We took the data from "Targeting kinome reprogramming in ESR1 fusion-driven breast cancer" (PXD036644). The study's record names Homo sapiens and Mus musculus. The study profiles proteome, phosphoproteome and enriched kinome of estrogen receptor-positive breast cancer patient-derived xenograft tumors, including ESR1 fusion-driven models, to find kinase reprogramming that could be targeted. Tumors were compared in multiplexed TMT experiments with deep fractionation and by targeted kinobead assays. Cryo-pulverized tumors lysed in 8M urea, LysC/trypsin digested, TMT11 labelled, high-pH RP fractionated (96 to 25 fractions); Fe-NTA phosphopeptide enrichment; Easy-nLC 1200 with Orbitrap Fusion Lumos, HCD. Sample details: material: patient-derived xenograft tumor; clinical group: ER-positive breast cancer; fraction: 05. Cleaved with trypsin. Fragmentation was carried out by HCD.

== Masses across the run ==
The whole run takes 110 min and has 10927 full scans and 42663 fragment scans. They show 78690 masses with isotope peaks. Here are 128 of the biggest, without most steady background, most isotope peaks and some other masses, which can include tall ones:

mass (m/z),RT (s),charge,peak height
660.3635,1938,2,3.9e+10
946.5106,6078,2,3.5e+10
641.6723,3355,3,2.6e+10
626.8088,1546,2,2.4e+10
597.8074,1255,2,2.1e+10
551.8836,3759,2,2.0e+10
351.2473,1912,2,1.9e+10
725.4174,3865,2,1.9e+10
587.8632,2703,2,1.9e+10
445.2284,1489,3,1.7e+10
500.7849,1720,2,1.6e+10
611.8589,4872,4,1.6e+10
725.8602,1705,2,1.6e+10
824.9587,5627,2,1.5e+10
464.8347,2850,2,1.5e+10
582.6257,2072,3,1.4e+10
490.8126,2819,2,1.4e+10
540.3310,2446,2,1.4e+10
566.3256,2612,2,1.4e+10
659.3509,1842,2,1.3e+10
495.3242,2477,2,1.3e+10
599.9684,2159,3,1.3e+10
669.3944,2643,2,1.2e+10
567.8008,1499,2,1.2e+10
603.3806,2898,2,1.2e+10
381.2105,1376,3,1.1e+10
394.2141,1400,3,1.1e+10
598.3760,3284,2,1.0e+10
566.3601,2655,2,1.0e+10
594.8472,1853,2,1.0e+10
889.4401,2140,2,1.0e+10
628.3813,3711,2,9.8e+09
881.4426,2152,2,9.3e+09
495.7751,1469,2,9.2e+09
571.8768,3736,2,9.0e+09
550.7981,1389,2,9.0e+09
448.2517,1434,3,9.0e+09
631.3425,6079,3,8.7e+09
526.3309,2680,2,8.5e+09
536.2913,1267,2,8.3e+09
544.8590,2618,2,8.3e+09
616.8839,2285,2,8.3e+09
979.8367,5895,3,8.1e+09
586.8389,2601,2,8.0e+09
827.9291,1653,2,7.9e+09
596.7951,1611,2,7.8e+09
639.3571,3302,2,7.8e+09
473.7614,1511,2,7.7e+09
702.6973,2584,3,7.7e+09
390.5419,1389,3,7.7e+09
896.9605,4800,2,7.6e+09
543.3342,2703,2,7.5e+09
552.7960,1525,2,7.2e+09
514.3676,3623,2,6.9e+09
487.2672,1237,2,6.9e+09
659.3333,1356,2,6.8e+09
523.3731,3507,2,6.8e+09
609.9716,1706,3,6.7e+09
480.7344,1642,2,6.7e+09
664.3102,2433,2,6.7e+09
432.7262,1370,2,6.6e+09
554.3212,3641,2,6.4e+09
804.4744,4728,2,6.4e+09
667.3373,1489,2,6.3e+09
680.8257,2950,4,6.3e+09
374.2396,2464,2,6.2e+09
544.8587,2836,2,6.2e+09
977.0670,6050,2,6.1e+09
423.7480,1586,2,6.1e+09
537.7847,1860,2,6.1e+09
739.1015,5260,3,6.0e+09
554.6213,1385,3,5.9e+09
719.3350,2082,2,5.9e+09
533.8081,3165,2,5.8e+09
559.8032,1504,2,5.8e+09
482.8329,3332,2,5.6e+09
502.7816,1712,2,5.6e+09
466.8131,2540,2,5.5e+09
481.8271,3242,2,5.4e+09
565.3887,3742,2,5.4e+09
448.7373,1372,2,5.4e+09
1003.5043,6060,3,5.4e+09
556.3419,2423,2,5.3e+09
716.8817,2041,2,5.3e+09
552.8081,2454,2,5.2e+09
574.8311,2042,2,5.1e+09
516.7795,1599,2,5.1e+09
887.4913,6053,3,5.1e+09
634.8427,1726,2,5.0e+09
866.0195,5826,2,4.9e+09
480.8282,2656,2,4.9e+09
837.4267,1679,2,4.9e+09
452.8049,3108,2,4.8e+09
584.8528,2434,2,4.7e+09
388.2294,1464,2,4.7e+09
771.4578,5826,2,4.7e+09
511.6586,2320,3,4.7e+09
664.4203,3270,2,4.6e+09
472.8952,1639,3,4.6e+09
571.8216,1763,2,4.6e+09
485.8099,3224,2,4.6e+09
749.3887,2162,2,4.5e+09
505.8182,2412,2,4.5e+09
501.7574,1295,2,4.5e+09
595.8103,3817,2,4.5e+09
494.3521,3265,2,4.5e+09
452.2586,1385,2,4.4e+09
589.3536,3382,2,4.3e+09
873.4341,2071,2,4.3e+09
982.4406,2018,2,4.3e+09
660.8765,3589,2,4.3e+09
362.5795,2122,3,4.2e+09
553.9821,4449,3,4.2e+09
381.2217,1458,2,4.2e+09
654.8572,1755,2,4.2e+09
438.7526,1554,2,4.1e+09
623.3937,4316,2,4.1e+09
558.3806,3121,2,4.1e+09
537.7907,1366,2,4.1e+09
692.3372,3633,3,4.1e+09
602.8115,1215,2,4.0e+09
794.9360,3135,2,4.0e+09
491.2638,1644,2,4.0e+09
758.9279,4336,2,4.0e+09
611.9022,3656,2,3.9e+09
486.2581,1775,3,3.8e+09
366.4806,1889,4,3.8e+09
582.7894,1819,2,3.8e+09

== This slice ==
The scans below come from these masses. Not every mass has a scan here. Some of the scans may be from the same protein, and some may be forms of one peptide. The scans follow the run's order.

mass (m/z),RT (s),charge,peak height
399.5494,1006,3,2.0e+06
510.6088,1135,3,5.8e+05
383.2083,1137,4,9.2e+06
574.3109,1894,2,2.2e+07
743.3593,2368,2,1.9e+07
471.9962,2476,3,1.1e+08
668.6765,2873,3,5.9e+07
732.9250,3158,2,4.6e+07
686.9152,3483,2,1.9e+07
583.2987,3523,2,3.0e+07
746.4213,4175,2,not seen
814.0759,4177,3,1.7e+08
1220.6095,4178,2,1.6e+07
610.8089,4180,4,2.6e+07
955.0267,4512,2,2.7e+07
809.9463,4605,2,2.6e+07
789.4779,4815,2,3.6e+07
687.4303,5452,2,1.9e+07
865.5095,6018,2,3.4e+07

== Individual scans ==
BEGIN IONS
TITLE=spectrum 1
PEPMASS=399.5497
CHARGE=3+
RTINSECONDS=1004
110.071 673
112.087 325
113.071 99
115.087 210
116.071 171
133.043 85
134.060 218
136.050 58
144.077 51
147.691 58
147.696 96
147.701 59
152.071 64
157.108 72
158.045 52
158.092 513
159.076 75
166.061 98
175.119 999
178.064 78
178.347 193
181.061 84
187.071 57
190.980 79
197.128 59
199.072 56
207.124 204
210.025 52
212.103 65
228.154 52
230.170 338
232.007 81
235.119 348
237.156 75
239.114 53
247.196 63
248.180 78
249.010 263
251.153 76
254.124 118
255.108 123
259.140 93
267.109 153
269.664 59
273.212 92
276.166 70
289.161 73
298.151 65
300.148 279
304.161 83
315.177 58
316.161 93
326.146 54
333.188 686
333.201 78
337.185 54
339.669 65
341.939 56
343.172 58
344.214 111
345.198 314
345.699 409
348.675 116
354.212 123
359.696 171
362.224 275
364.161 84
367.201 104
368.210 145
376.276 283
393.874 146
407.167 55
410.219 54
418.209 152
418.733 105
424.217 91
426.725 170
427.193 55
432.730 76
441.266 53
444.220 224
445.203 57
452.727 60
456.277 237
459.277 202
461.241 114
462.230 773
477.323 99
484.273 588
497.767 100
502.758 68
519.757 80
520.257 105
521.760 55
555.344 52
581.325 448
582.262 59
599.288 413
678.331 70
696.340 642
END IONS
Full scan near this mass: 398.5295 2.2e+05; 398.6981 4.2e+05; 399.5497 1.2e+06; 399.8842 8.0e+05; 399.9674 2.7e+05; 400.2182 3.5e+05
Peptide matches:
  (tmt)-DRPHEGTR (99%)
Protein: Coronin-1A (Coro1a, O89053, Mus musculus)
Annotated peaks: 110.071 imm H; 112.087 imm R-NH3; 157.108 y1-H2O+; 158.092 y1-NH3+; 159.076 internal GT; 175.119 y1+; 187.071 internal EG; 207.124 internal PH-CO; 230.170 cleaved tag; 235.119 internal PH; 239.114 internal HE-CO; 251.153 b2++; 259.140 y2-NH3+; 267.109 internal HE; 276.166 y2+; 300.148 y5++; 315.177 y3-H2O+; 316.161 y3-NH3+; 333.188 y3+; 339.669 y6-H2O++; 345.198 b1+; 348.675 y6++; 359.696 b4-NH3++; 364.161 internal PHE; 368.210 b4++; 393.874 parent-NH3+++; 418.209 y7-NH3++; 424.217 b5-NH3++; 426.725 y7++; 432.730 b5++; 444.220 y4-H2O+; 445.203 y4-NH3+; 452.727 b6-NH3++; 461.241 b6++; 462.230 y4+; 484.273 b2-NH3+; 502.758 b7-H2O++; 581.325 b3-NH3+; 582.262 y5-NH3+; 599.288 y5+; 678.331 y6-H2O+; 696.340 y6+

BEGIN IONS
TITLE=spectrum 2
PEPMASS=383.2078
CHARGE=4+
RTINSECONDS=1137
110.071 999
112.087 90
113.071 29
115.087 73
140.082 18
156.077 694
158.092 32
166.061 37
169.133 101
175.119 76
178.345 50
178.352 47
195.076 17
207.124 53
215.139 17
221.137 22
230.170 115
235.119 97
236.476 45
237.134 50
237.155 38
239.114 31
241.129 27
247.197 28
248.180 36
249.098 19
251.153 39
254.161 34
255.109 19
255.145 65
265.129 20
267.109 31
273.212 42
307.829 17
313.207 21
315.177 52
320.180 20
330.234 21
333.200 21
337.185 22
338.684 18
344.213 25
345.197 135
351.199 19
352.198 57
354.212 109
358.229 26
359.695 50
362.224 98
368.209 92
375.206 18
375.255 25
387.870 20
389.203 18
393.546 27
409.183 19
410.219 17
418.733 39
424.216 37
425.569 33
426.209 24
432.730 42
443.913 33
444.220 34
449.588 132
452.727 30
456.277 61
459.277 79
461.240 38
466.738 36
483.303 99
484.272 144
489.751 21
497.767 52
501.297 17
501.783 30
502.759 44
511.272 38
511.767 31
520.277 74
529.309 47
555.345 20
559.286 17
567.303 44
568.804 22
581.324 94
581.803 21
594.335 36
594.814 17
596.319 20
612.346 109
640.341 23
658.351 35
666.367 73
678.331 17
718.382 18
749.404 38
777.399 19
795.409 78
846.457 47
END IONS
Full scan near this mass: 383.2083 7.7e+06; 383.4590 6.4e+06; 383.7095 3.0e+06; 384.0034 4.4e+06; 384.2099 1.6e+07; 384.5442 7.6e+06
Against scan 1, this peptide measures about 333.17 Da heavier. Recurring here: scan 1's b1+, b2++, b4++, b5++ and b6++. Shifted by that mass, divided by the ion's charge: scan 1's y3+ to 666.367 (y6+ here), y4+ to 795.409 (y7+ here), y5++ to 466.738 (y8++ here).
Peptide matches:
  (tmt)-DRPHEGTRPVH (99%)
Protein: Coronin-1A (Coro1a, O89053, Mus musculus)
Annotated peaks: 110.071 imm H; 112.087 imm R-NH3; 156.077 y1+; 207.124 internal PH-CO; 230.170 cleaved tag; 235.119 internal PH; 237.134 y2-H2O+; 239.114 internal HE-CO; 249.098 internal HE-H2O; 251.153 b2++; 254.161 internal RP; 255.145 y2+; 267.109 internal HE; 307.829 b6+++; 315.177 internal GTR; 345.197 b1+; 352.198 y3+; 359.695 b4-NH3++; 368.209 b4++; 389.203 y7-H2O++; 393.546 b8+++; 424.216 b5-NH3++; 432.730 b5++; 444.220 internal EGTR; 452.727 b6-NH3++; 461.240 b6++; 466.738 y8++; 484.272 b2-NH3+; 501.297 b2+; 502.759 b7-H2O++; 511.767 b7++; 581.324 b3-NH3+; 666.367 y6+; 678.331 internal PHEGTR; 718.382 b4-NH3+; 777.399 y7-H2O+; 795.409 y7+

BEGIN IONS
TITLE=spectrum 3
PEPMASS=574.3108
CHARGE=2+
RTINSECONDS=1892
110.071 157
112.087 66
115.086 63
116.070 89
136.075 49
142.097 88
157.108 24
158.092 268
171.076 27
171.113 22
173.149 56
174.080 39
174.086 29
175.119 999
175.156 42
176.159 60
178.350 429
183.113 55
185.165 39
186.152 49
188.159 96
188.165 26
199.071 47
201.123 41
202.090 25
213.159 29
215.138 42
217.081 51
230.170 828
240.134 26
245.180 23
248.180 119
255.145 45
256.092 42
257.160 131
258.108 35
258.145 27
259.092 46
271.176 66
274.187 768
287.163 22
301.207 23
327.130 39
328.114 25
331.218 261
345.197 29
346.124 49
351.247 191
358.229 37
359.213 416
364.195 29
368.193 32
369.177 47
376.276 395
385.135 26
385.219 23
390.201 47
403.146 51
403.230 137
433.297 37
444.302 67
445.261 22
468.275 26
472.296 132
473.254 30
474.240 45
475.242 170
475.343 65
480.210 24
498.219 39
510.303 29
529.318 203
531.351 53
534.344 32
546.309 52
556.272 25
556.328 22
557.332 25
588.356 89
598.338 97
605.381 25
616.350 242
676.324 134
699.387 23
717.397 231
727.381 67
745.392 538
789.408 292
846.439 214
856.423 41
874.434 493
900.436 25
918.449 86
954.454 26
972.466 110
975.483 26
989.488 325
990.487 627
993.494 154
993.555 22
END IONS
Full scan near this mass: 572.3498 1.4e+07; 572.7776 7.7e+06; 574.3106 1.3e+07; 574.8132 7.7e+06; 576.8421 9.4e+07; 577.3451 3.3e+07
Peptide matches:
  (tmt)-ELGSEEVR (99%)
Protein: Zinc finger and BTB domain-containing protein 14 (ZBTB14, O43829)
Annotated peaks: 112.087 imm R-NH3; 157.108 y1-H2O+; 158.092 y1-NH3+; 171.113 internal LG; 175.119 y1+; 199.071 internal SE-H2O; 217.081 internal SE; 230.170 cleaved tag; 240.134 internal LGS-H2O; 257.160 y2-NH3+; 258.145 internal LGS; 259.092 internal EE; 274.187 y2+; 328.114 internal SEE-H2O; 331.218 a1+; 346.124 internal SEE; 359.213 b1+; 385.219 y3-H2O+; 403.146 internal GSEE; 403.230 y3+; 444.302 a2+; 472.296 b2+; 529.318 b3+; 588.356 a4+; 598.338 b4-H2O+; 616.350 b4+; 676.324 y6+; 717.397 a5+; 727.381 b5-H2O+; 745.392 b5+; 789.408 y7+; 846.439 a6+; 856.423 b6-H2O+; 874.434 b6+

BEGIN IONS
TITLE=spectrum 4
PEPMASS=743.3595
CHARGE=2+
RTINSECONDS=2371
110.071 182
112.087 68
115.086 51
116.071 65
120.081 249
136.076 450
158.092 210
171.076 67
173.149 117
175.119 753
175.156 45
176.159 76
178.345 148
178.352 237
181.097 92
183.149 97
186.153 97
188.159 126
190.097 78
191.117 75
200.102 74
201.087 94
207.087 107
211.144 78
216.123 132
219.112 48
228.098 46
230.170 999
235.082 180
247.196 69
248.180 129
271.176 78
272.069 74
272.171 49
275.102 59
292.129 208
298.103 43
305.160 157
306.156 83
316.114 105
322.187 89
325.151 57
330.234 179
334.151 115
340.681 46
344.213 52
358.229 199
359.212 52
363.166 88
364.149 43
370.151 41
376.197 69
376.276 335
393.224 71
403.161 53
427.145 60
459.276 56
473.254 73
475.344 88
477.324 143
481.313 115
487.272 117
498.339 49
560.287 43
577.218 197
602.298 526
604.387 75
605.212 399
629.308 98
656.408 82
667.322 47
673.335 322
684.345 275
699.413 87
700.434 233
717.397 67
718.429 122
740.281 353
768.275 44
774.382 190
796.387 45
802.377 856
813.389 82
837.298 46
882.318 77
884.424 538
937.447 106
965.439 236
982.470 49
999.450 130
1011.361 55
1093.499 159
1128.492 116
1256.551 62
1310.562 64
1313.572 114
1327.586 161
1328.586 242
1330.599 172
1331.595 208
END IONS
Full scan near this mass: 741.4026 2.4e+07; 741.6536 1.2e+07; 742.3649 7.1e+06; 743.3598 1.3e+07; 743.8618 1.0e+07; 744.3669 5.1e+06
Peptide matches:
  (tmt)-QEDAEYQAFR (99%)
Protein: Zinc finger CCCH-type with G patch domain-containing protein (ZGPAT, Q8N5A5)
Annotated peaks: 112.087 imm R-NH3; 120.081 imm F; 136.076 imm Y; 158.092 y1-NH3+; 175.119 y1+; 230.170 cleaved tag; 298.103 internal EDA-H2O; 305.160 y2-NH3+; 316.114 internal EDA; 322.187 y2+; 330.234 a1+; 358.229 b1+; 363.166 internal YQA; 364.149 internal AEY; 376.197 y3-NH3+; 393.224 y3+; 459.276 a2+; 487.272 b2+; 602.298 b3+; 667.322 y5-NH3+; 673.335 b4+; 684.345 y5+; 774.382 a5+; 802.377 b5+; 813.389 y6+; 884.424 y7+; 937.447 a6+; 965.439 b6+; 999.450 y8+; 1093.499 b7+; 1128.492 y9+

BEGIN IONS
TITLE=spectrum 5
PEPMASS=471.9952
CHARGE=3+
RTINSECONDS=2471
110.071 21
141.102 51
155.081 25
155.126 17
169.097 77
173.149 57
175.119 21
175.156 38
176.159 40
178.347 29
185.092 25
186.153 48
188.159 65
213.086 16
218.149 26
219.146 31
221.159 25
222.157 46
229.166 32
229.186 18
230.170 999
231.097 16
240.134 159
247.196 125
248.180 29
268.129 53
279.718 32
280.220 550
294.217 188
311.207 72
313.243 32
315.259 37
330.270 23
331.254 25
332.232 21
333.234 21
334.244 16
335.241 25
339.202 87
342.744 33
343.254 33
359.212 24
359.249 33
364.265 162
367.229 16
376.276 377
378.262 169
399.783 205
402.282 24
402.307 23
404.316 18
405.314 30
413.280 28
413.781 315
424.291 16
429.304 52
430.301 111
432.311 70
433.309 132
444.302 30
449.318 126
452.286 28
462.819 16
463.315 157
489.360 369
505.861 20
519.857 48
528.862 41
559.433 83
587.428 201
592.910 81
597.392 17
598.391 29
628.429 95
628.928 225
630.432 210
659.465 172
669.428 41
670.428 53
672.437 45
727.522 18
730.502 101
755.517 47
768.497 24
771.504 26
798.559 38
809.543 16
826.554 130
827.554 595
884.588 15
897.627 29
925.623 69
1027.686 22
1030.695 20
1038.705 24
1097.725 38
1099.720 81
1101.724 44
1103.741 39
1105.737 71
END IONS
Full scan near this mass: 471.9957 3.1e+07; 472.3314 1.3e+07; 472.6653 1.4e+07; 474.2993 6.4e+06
Peptide matches:
  (tmt)-K(tmt)PAAVLK(tmt) (98%)
Protein: 5'-3' exoribonuclease 2 (XRN2, Q9H0D6)
Annotated peaks: 230.170 cleaved tag; 240.134 internal PAA; 294.217 b1++; 339.202 internal PAAV; 342.744 b2++; 359.249 y1-NH3+; 376.276 y1+; 378.262 b3++; 413.781 b4++; 452.286 internal PAAVL; 463.315 b5++; 489.360 y2+; 519.857 b6++; 559.433 a1+; 587.428 b1+; 659.465 y4+; 727.522 a3+; 730.502 y5+; 755.517 b3+; 798.559 a4+; 826.554 b4+; 827.554 y6+; 897.627 a5+; 925.623 b5+; 1038.705 b6+

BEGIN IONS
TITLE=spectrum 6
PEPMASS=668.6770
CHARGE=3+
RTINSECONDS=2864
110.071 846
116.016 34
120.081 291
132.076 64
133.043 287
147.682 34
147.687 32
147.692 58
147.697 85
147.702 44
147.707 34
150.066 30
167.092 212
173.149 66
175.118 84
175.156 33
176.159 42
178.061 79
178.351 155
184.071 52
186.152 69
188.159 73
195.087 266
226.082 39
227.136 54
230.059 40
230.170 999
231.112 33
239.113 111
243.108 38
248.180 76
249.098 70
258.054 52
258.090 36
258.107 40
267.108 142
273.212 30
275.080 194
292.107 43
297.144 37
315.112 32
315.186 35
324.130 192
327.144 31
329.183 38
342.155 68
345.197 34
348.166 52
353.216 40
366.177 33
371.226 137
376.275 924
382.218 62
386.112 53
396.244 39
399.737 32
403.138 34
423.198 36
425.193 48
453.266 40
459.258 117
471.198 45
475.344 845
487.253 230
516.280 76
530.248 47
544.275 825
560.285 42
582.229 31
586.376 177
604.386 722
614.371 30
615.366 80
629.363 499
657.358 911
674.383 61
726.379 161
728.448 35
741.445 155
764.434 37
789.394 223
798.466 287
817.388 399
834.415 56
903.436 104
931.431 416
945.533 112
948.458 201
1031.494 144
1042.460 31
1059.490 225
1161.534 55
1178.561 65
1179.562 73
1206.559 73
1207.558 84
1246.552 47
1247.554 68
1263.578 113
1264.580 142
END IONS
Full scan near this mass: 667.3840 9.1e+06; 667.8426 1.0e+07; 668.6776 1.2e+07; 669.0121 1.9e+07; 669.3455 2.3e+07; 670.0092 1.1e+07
Peptide matches:
  (tmt)-PC(cam)GLC(cam)NQFGHEVK(tmt) (99%)
Protein: 5'-3' exoribonuclease 2 (XRN2, Q9H0D6)
Annotated peaks: 110.071 imm H; 120.081 imm F; 133.043 imm C(cam); 167.092 internal GH-CO; 195.087 internal GH; 230.170 cleaved tag; 239.113 internal HE-CO; 243.108 internal NQ; 249.098 internal HE-H2O; 267.108 internal HE; 275.080 internal C(cam)N; 324.130 internal GHE; 342.155 internal FGH; 348.166 internal HEV-H2O; 366.177 internal HEV; 371.226 y4++; 376.275 y1+; 399.737 y5++; 403.138 internal C(cam)NQ; 423.198 internal GHEV; 459.258 a2+; 471.198 internal FGHE; 475.344 y2+; 487.253 b2+; 516.280 a3+; 544.275 b3+; 586.376 y3-H2O+; 604.386 y3+; 629.363 a4+; 657.358 b4+; 741.445 y4+; 789.394 a5+; 798.466 y5+; 817.388 b5+; 903.436 a6+; 931.431 b6+; 945.533 y6+; 1031.494 a7+; 1042.460 b7-NH3+; 1059.490 b7+; 1178.561 a8+; 1179.562 a8+ iso1; 1206.559 b8+; 1207.558 b8+ iso1; 1246.552 b9-NH3+; 1247.554 b9-NH3+ iso1; 1263.578 b9+; 1264.580 b9+ iso1

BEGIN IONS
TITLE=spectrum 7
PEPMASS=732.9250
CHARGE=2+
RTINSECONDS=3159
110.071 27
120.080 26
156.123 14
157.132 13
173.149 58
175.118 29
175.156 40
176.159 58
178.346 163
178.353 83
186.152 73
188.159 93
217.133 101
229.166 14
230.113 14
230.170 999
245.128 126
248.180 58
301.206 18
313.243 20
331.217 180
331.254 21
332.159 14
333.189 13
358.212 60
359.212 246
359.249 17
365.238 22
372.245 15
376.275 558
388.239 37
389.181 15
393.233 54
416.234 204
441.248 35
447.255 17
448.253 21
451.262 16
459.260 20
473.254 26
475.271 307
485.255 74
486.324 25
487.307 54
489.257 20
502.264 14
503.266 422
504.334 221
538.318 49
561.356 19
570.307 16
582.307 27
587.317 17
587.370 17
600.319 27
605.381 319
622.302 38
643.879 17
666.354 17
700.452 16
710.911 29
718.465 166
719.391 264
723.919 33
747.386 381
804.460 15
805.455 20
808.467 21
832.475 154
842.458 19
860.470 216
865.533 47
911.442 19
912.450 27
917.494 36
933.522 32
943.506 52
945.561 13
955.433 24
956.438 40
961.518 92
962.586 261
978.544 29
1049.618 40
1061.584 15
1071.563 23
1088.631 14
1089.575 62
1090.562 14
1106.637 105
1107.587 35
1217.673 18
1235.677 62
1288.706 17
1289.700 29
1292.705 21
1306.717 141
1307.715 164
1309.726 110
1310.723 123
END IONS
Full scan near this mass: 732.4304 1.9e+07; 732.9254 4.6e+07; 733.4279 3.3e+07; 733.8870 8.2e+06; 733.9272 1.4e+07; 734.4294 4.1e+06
Peptide matches:
  (tmt)-EGSPFLTQK(tmt) (99%)
Protein: F-box/LRR-repeat protein 6 (FBXL6, Q8N531)
Annotated peaks: 120.080 imm F; 217.133 internal PF-CO; 230.113 internal TQ; 230.170 cleaved tag; 245.128 internal PF; 331.217 a1+; 332.159 internal SPF; 358.212 internal PFL; 359.212 b1+; 359.249 y1-NH3+; 376.275 y1+; 388.239 a2+; 389.181 internal GSPF; 416.234 b2+; 459.260 internal PFLT; 475.271 a3+; 485.255 b3-H2O+; 486.324 y2-H2O+; 487.307 y2-NH3+; 503.266 b3+; 504.334 y2+; 582.307 b4-H2O+; 587.317 internal PFLTQ; 587.370 y3-H2O+; 600.319 b4+; 605.381 y3+; 700.452 y4-H2O+; 718.465 y4+; 719.391 a5+; 723.919 parent-H2O++; 747.386 b5+; 832.475 a6+; 842.458 b6-H2O+; 860.470 b6+; 865.533 y5+; 933.522 a7+; 943.506 b7-H2O+; 945.561 y6-NH3+; 961.518 b7+; 962.586 y6+; 1049.618 y7+; 1061.584 a8+; 1071.563 b8-H2O+; 1088.631 y8-H2O+; 1089.575 b8+; 1106.637 y8+

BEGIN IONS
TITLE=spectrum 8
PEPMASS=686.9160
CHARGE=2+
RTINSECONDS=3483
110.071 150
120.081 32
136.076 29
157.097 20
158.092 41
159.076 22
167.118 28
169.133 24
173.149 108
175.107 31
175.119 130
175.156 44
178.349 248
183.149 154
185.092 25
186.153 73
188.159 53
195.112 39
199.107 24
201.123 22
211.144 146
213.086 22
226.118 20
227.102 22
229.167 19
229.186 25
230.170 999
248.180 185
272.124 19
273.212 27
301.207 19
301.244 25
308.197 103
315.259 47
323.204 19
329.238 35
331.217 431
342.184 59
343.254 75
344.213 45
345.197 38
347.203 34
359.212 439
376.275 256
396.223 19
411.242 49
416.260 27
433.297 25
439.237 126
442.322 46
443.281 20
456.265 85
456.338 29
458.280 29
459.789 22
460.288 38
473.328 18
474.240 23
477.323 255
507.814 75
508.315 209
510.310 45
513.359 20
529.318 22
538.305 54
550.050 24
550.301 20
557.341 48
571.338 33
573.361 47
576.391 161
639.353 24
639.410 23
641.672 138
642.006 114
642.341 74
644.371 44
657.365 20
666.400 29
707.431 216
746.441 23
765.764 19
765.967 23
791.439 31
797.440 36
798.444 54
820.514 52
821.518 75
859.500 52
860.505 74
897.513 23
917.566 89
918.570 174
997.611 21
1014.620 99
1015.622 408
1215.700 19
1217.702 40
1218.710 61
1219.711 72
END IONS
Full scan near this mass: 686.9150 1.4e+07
Peptide matches:
  (tmt)-EPPIMVTK(tmt) (99%)
Protein: Myosin-binding protein C, slow-type (Mybpc1, A0A571BEN1, Mus musculus)
Annotated peaks: 230.170 cleaved tag; 308.197 internal PPI; 331.217 a1+; 342.184 internal PIM; 359.212 b1+; 376.275 y1+; 439.237 internal PPIM; 456.265 b2+; 477.323 y2+; 507.814 y7++; 538.305 internal PPIMV; 576.391 y3+; 639.353 internal PPIMVT; 666.400 b4+; 707.431 y4+; 797.440 b5+; 820.514 y5+; 917.566 y6+; 1014.620 y7+

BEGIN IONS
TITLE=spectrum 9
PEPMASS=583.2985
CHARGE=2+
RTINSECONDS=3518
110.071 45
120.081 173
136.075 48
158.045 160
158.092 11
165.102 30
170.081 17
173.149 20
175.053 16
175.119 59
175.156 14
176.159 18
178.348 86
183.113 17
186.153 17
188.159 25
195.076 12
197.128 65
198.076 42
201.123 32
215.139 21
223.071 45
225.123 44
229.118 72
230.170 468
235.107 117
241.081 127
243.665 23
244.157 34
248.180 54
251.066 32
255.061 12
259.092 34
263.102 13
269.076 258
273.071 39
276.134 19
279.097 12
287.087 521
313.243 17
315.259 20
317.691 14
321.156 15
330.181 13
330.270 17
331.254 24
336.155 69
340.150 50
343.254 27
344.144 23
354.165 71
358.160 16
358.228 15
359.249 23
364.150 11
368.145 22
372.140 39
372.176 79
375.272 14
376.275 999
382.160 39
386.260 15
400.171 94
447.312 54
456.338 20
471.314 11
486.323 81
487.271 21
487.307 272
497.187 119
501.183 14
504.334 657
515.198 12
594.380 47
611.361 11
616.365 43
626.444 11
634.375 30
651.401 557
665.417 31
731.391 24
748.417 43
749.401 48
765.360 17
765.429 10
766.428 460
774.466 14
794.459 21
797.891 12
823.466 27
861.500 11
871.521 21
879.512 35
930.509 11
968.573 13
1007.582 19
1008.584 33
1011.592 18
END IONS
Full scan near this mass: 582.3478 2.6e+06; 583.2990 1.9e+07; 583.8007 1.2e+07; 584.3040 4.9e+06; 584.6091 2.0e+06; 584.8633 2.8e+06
Peptide matches: not identified

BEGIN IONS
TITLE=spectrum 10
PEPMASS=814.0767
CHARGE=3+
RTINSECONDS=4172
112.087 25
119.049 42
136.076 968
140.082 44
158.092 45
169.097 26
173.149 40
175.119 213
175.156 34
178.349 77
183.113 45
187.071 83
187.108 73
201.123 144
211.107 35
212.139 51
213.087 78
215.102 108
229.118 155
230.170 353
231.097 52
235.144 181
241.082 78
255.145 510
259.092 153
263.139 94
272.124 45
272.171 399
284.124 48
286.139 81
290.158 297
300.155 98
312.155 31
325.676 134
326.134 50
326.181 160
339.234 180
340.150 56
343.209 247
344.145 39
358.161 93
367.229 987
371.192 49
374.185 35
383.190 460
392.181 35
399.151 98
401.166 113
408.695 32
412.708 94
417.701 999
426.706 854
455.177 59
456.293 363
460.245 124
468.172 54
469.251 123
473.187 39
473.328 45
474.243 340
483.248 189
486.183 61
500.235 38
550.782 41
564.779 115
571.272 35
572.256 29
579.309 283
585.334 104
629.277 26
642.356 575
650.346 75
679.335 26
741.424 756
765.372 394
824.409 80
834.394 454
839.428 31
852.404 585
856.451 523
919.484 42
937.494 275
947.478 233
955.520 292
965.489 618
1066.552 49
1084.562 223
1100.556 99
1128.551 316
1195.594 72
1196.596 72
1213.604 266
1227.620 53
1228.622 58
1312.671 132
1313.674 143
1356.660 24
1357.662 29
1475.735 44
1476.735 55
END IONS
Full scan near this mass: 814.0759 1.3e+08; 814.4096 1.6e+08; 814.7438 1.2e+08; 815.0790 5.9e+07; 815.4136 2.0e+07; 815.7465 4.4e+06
Peptide matches:
  (tmt)-HPDADSLYVEEVDVGEIAPR (99%)
Protein: Aminoacyl tRNA synthase complex-interacting multifunctional protein 1 (AIMP1, Q12904)
Annotated peaks: 112.087 imm R-NH3; 136.076 imm Y; 158.092 y1-NH3+; 169.097 internal AP; 175.119 y1+; 183.113 internal SL-H2O; 187.071 internal DA; 187.108 internal VD-CO; 201.123 internal SL; 211.107 internal VE-H2O; 213.087 internal PD; 215.102 internal VD; 229.118 internal VE; 230.170 cleaved tag; 231.097 internal EE-CO; 235.144 internal YV-CO; 241.082 internal EE-H2O; 255.145 y2-NH3+; 259.092 internal EE; 263.139 internal YV; 272.124 internal DVG; 272.171 y2+; 284.124 internal PDA; 286.139 internal VGE; 290.158 b3++; 300.155 internal GEI; 325.676 b4++; 326.134 internal EVD-H2O; 326.181 y3-NH3+; 339.234 a1+; 340.150 internal VEE-H2O; 343.209 y3+; 344.145 internal EVD; 358.161 internal VEE; 367.229 b1+; 371.192 internal VDVG; 374.185 b5-H2O++; 383.190 b5++; 392.181 internal YVE; 399.151 internal PDAD; 401.166 internal DVGE; 417.701 b6-H2O++; 426.706 b6++; 456.293 y4+; 473.187 internal EEVD; 474.243 b7-H2O++; 483.248 b7++; 486.183 internal PDADS; 564.779 b8++; 579.309 b3+; 585.334 y5+; 642.356 y6+; 650.346 b4+; 741.424 y7+; 765.372 b5+; 824.409 a6+; 834.394 b6-H2O+; 839.428 y8-NH3+; 852.404 b6+; 856.451 y8+; 937.494 a7+; 947.478 b7-H2O+; 955.520 y9+; 965.489 b7+; 1066.552 y10-H2O+; 1084.562 y10+; 1100.556 a8+; 1128.551 b8+; 1195.594 y11-H2O+; 1196.596 y11-H2O+ iso1; 1213.604 y11+; 1227.620 b9+; 1228.622 b9+ iso1; 1312.671 y12+; 1313.674 y12+ iso1; 1356.660 b10+; 1357.662 b10+ iso1; 1475.735 y13+; 1476.735 y13+ iso1

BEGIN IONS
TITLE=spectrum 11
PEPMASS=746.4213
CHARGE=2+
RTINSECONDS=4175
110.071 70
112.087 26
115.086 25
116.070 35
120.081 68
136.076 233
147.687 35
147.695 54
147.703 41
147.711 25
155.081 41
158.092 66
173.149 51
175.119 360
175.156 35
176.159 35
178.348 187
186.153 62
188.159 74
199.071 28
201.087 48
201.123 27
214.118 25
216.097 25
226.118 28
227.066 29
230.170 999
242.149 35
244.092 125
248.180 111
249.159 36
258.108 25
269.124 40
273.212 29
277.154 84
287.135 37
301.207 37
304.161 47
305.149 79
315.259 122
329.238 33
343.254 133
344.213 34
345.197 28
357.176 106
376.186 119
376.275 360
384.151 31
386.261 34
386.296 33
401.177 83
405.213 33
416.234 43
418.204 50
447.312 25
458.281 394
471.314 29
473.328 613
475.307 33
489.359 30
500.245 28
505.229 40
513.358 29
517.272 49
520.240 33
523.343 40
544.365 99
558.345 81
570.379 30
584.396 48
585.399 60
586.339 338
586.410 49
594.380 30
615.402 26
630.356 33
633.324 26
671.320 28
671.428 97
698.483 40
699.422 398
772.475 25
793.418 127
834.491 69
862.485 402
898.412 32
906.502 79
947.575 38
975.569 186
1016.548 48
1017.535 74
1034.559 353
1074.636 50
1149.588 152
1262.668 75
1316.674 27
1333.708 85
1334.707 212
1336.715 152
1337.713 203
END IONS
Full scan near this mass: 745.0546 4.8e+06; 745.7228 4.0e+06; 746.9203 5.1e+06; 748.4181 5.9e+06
Peptide matches:
  (tmt)-LDQIYLVNER (99%)
Protein: E1A-binding protein p400 (EP400, Q96L91)
Annotated peaks: 112.087 imm R-NH3; 136.076 imm Y; 158.092 y1-NH3+; 175.119 y1+; 214.118 internal VN; 216.097 internal DQ-CO; 230.170 cleaved tag; 242.149 internal QI; 244.092 internal DQ; 249.159 internal IY-CO; 277.154 internal IY; 287.135 y2-NH3+; 304.161 y2+; 315.259 a1+; 343.254 b1+; 357.176 internal DQI; 401.177 y3-NH3+; 405.213 internal QIY; 418.204 y3+; 458.281 b2+; 500.245 y4-NH3+; 517.272 y4+; 520.240 internal DQIY; 558.345 a3+; 586.339 b3+; 630.356 y5+; 671.428 a4+; 699.422 b4+; 793.418 y6+; 834.491 a5+; 862.485 b5+; 906.502 y7+; 947.575 a6+; 975.569 b6+; 1016.548 y8-H2O+; 1017.535 y8-NH3+; 1034.559 y8+; 1074.636 b7+; 1149.588 y9+

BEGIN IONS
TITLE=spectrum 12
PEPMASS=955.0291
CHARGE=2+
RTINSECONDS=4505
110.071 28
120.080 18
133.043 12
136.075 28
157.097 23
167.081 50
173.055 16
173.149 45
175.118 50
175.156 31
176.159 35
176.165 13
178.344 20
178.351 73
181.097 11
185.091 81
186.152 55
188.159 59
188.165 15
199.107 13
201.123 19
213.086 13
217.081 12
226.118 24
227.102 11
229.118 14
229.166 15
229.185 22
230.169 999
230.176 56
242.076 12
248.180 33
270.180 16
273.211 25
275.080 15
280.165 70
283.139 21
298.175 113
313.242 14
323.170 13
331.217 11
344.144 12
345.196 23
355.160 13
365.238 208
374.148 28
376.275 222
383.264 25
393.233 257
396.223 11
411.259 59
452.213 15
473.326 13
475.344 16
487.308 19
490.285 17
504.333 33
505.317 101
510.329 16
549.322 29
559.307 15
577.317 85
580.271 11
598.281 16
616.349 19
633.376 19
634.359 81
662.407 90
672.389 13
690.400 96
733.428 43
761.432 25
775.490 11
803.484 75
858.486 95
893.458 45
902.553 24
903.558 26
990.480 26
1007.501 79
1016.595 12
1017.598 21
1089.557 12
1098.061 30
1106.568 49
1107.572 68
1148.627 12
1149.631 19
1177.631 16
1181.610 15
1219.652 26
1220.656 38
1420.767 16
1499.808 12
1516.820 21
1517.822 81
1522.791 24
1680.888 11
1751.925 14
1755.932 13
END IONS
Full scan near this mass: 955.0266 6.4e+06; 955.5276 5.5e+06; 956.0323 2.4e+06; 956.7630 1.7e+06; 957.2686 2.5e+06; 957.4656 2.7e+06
Peptide matches:
  (tmt)-YPSIIVNC(cam)VEEK(tmt) (99%)
Protein: 5'-3' exoribonuclease 2 (XRN2, Q9H0D6)
Annotated peaks: 133.043 imm C(cam); 136.075 imm Y; 230.169 cleaved tag; 280.165 internal PSI-H2O; 298.175 internal PSI; 365.238 a1+; 374.148 internal VNC(cam); 376.275 y1+; 393.233 b1+; 411.259 internal PSII; 487.308 y2-H2O+; 490.285 b2+; 505.317 y2+; 510.329 internal PSIIV; 549.322 a3+; 559.307 b3-H2O+; 577.317 b3+; 616.349 y3-H2O+; 634.359 y3+; 662.407 a4+; 672.389 b4-H2O+; 690.400 b4+; 733.428 y4+; 775.490 a5+; 803.484 b5+; 893.458 y5+; 902.553 b6+; 903.558 b6+ iso1; 990.480 y6-NH3+; 1007.501 y6+; 1016.595 b7+; 1106.568 y7+; 1219.652 y8+; 1220.656 y8+ iso1; 1516.820 y11+

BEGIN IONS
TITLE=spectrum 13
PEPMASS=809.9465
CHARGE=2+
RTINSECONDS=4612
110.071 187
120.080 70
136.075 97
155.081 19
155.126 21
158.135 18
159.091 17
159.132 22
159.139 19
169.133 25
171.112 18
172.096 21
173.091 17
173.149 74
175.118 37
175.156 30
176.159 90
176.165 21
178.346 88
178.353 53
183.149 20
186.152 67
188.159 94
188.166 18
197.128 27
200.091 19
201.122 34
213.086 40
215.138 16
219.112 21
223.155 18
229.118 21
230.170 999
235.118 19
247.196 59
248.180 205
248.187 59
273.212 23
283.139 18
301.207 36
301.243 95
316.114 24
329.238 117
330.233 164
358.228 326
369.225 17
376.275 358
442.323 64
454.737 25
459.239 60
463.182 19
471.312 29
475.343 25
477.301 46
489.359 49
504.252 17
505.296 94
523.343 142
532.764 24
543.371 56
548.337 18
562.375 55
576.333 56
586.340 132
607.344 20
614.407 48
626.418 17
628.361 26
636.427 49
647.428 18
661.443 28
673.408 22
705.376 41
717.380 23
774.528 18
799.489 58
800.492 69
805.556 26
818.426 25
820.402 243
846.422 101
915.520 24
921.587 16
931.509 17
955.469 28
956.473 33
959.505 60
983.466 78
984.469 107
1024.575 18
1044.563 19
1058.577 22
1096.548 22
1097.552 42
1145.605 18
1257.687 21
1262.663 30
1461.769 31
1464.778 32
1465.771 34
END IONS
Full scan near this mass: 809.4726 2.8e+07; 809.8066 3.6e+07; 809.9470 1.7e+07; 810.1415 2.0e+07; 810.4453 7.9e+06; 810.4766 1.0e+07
Peptide matches:
  (tmt)-QFAEDYIFK(tmt) (99%)
Protein: 5'-3' exoribonuclease 2 (XRN2, Q9H0D6)
Annotated peaks: 120.080 imm F; 136.075 imm Y; 230.170 cleaved tag; 316.114 internal AED; 330.233 a1+; 358.228 b1+; 376.275 y1+; 463.182 internal FAED; 477.301 a2+; 505.296 b2+; 523.343 y2+; 548.337 a3+; 576.333 b3+; 636.427 y3+; 705.376 b4+; 799.489 y4+; 820.402 b5+; 955.469 a6+; 956.473 a6+ iso1; 983.466 b6+; 1096.548 b7+

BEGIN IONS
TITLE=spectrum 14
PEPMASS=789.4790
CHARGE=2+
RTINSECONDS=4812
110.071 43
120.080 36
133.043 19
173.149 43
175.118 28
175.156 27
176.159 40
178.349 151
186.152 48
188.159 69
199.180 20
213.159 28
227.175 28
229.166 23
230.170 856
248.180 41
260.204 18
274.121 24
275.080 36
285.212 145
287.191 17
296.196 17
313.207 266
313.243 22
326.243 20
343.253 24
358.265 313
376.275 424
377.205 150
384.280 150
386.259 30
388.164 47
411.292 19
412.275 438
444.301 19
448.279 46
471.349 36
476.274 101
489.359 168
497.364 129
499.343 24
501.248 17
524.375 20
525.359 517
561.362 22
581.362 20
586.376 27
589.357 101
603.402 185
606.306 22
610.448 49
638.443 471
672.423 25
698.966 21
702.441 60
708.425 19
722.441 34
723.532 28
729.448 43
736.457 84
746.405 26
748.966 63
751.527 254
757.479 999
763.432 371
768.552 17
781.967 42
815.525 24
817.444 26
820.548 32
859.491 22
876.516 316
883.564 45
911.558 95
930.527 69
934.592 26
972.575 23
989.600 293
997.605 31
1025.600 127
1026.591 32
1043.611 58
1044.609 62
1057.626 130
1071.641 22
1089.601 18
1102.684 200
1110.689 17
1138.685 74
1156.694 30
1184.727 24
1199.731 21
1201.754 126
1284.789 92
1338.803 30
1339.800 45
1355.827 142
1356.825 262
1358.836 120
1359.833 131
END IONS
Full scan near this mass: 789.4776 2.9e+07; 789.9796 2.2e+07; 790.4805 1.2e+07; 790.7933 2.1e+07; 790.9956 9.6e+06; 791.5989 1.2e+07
Peptide matches:
  (tmt)-M(ox)VILLC(cam)NLK(tmt) (99%)
Protein: Aminoacyl tRNA synthase complex-interacting multifunctional protein 1 (AIMP1, Q12904)
Annotated peaks: 133.043 imm C(cam); 230.170 cleaved tag; 326.243 internal VIL; 358.265 y1-H2O+; 376.275 y1+; 377.205 b1+; 388.164 internal LC(cam)N; 412.275 b2-CH4SO+; 448.279 a2+; 471.349 y2-H2O+; 476.274 b2+; 489.359 y2+; 501.248 internal LLC(cam)N; 525.359 b3-CH4SO+; 561.362 a3+; 586.376 y3-NH3+; 589.357 b3+; 603.402 y3+; 638.443 b4-CH4SO+; 702.441 b4+; 746.405 y4-NH3+; 751.527 b5-CH4SO+; 757.479 parent-CH4SO++; 763.432 y4+; 815.525 b5+; 859.491 y5-NH3+; 876.516 y5+; 911.558 b6-CH4SO+; 972.575 y6-NH3+; 989.600 y6+; 1025.600 b7-CH4SO+; 1089.601 b7+; 1102.684 y7+; 1138.685 b8-CH4SO+; 1184.727 y8-NH3+; 1201.754 y8+

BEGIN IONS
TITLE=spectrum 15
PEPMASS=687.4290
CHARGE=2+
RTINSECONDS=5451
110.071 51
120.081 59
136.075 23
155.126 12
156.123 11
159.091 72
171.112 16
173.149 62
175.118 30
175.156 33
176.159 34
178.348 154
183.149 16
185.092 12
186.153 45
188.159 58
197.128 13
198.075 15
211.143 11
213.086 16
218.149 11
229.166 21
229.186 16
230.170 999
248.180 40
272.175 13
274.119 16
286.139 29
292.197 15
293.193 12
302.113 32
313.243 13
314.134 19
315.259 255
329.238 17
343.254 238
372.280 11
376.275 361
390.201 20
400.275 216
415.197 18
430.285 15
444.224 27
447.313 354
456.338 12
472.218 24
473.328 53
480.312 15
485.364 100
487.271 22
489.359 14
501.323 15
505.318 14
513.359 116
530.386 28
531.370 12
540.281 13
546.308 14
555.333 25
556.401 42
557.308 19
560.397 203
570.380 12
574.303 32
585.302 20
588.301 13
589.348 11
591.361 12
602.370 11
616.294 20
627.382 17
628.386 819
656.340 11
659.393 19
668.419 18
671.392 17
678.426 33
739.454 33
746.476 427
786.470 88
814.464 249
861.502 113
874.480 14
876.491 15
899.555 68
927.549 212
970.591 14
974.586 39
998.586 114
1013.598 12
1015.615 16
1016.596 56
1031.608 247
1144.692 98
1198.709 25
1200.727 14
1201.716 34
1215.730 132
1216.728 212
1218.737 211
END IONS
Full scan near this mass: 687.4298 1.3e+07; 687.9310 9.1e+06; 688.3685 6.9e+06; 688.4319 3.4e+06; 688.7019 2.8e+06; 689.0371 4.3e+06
Peptide matches:
  (tmt)-IGLDWLAK(tmt) (99%)
Protein: E1A-binding protein p400 (EP400, Q96L91)
Annotated peaks: 159.091 imm W; 171.112 internal GL; 230.170 cleaved tag; 274.119 internal DW-CO; 286.139 internal GLD; 302.113 internal DW; 315.259 a1+; 343.254 b1+; 372.280 a2+; 376.275 y1+; 400.275 b2+; 415.197 internal LDW; 430.285 y2-NH3+; 447.313 y2+; 472.218 internal GLDW; 485.364 a3+; 513.359 b3+; 560.397 y3+; 628.386 b4+; 678.426 parent-H2O++; 746.476 y4+; 786.470 a5+; 814.464 b5+; 861.502 y5+; 899.555 a6+; 927.549 b6+; 970.591 a7+; 974.586 y6+; 998.586 b7+; 1013.598 y7-H2O+; 1031.608 y7+

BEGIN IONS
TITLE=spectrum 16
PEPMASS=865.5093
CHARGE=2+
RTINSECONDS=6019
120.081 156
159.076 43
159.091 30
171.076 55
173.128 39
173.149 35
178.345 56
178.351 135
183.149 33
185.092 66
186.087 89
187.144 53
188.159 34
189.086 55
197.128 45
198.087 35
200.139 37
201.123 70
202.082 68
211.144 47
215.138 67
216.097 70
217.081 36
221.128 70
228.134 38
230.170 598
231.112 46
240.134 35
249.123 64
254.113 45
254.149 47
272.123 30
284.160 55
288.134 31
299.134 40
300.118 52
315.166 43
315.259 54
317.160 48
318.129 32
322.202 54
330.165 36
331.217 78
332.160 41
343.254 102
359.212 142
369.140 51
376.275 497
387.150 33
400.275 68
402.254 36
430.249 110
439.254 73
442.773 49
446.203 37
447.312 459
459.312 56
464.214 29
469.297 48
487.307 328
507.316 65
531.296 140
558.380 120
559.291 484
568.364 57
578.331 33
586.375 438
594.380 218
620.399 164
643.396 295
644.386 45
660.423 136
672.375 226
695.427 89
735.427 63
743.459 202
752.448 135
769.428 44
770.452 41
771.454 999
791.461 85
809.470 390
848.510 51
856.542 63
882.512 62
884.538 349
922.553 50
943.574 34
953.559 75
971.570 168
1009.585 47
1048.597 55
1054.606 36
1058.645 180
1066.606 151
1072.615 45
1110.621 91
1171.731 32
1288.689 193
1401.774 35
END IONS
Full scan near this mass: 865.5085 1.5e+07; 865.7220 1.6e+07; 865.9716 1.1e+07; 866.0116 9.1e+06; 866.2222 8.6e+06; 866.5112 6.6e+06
Peptide matches:
  (tmt)-EAELPLLDLMK(tmt) (70%)
  (tmt)-EAELPLIDLMK(tmt) (25%)
Protein: E1A-binding protein p400 (EP400, Q96L91)
Annotated peaks (top candidate): 230.170 cleaved tag; 331.217 a1+; 359.212 b1+; 376.275 y1+; 402.254 a2+; 430.249 b2+; 439.254 internal PLLD; 507.316 y2+; 531.296 a3+; 559.291 b3+; 620.399 y3+; 672.375 b4+; 735.427 y4+; 769.428 b5+; 848.510 y5+; 882.512 b6+; 943.574 y6-H2O+; 1058.645 y7+; 1110.621 b8+; 1171.731 y8+

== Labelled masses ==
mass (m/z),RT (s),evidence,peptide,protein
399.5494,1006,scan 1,(tmt)-DRPHEGTR,Coro1a
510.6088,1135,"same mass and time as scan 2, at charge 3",(tmt)-DRPHEGTRPVH,Coro1a
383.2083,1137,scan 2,(tmt)-DRPHEGTRPVH,Coro1a
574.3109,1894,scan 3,(tmt)-ELGSEEVR,ZBTB14
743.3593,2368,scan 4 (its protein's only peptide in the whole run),(tmt)-QEDAEYQAFR,ZGPAT (rests on one peptide)
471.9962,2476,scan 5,(tmt)-K(tmt)PAAVLK(tmt),XRN2
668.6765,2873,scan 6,(tmt)-PC(cam)GLC(cam)NQFGHEVK(tmt),XRN2
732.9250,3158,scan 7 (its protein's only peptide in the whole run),(tmt)-EGSPFLTQK(tmt),FBXL6 (rests on one peptide)
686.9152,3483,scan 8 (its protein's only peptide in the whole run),(tmt)-EPPIMVTK(tmt),Mybpc1 (rests on one peptide)
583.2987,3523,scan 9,unknown,-
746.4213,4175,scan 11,(tmt)-LDQIYLVNER,EP400
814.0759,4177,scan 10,(tmt)-HPDADSLYVEEVDVGEIAPR,AIMP1
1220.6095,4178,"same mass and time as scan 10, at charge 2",(tmt)-HPDADSLYVEEVDVGEIAPR,AIMP1
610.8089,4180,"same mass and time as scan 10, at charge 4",(tmt)-HPDADSLYVEEVDVGEIAPR,AIMP1
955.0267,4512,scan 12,(tmt)-YPSIIVNC(cam)VEEK(tmt),XRN2
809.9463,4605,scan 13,(tmt)-QFAEDYIFK(tmt),XRN2
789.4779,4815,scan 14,(tmt)-M(ox)VILLC(cam)NLK(tmt),AIMP1
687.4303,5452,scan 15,(tmt)-IGLDWLAK(tmt),EP400
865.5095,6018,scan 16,(tmt)-EAELPLLDLMK(tmt) (I or L uncertain),EP400

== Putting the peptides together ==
- Scans 1 and 2: 2 peptides of Coronin-1A (Coro1a, O89053, Mus musculus). These scans cover residues 215-225 of its 461 residues.
- Scans 5, 6, 12 and 13: 4 peptides of 5'-3' exoribonuclease 2 (XRN2, Q9H0D6). These scans cover residues 14-25, 262-274, 759-767 and 776-782 of its 950 residues.
- Scans 10 and 14: 2 peptides of Aminoacyl tRNA synthase complex-interacting multifunctional protein 1 (AIMP1, Q12904). These scans cover residues 168-187 and 206-214 of its 312 residues.
- Scans 11, 15 and 16: 3 peptides of E1A-binding protein p400 (EP400, Q96L91). These scans cover residues 978-988, 1097-1104 and 1750-1759 of its 3159 residues.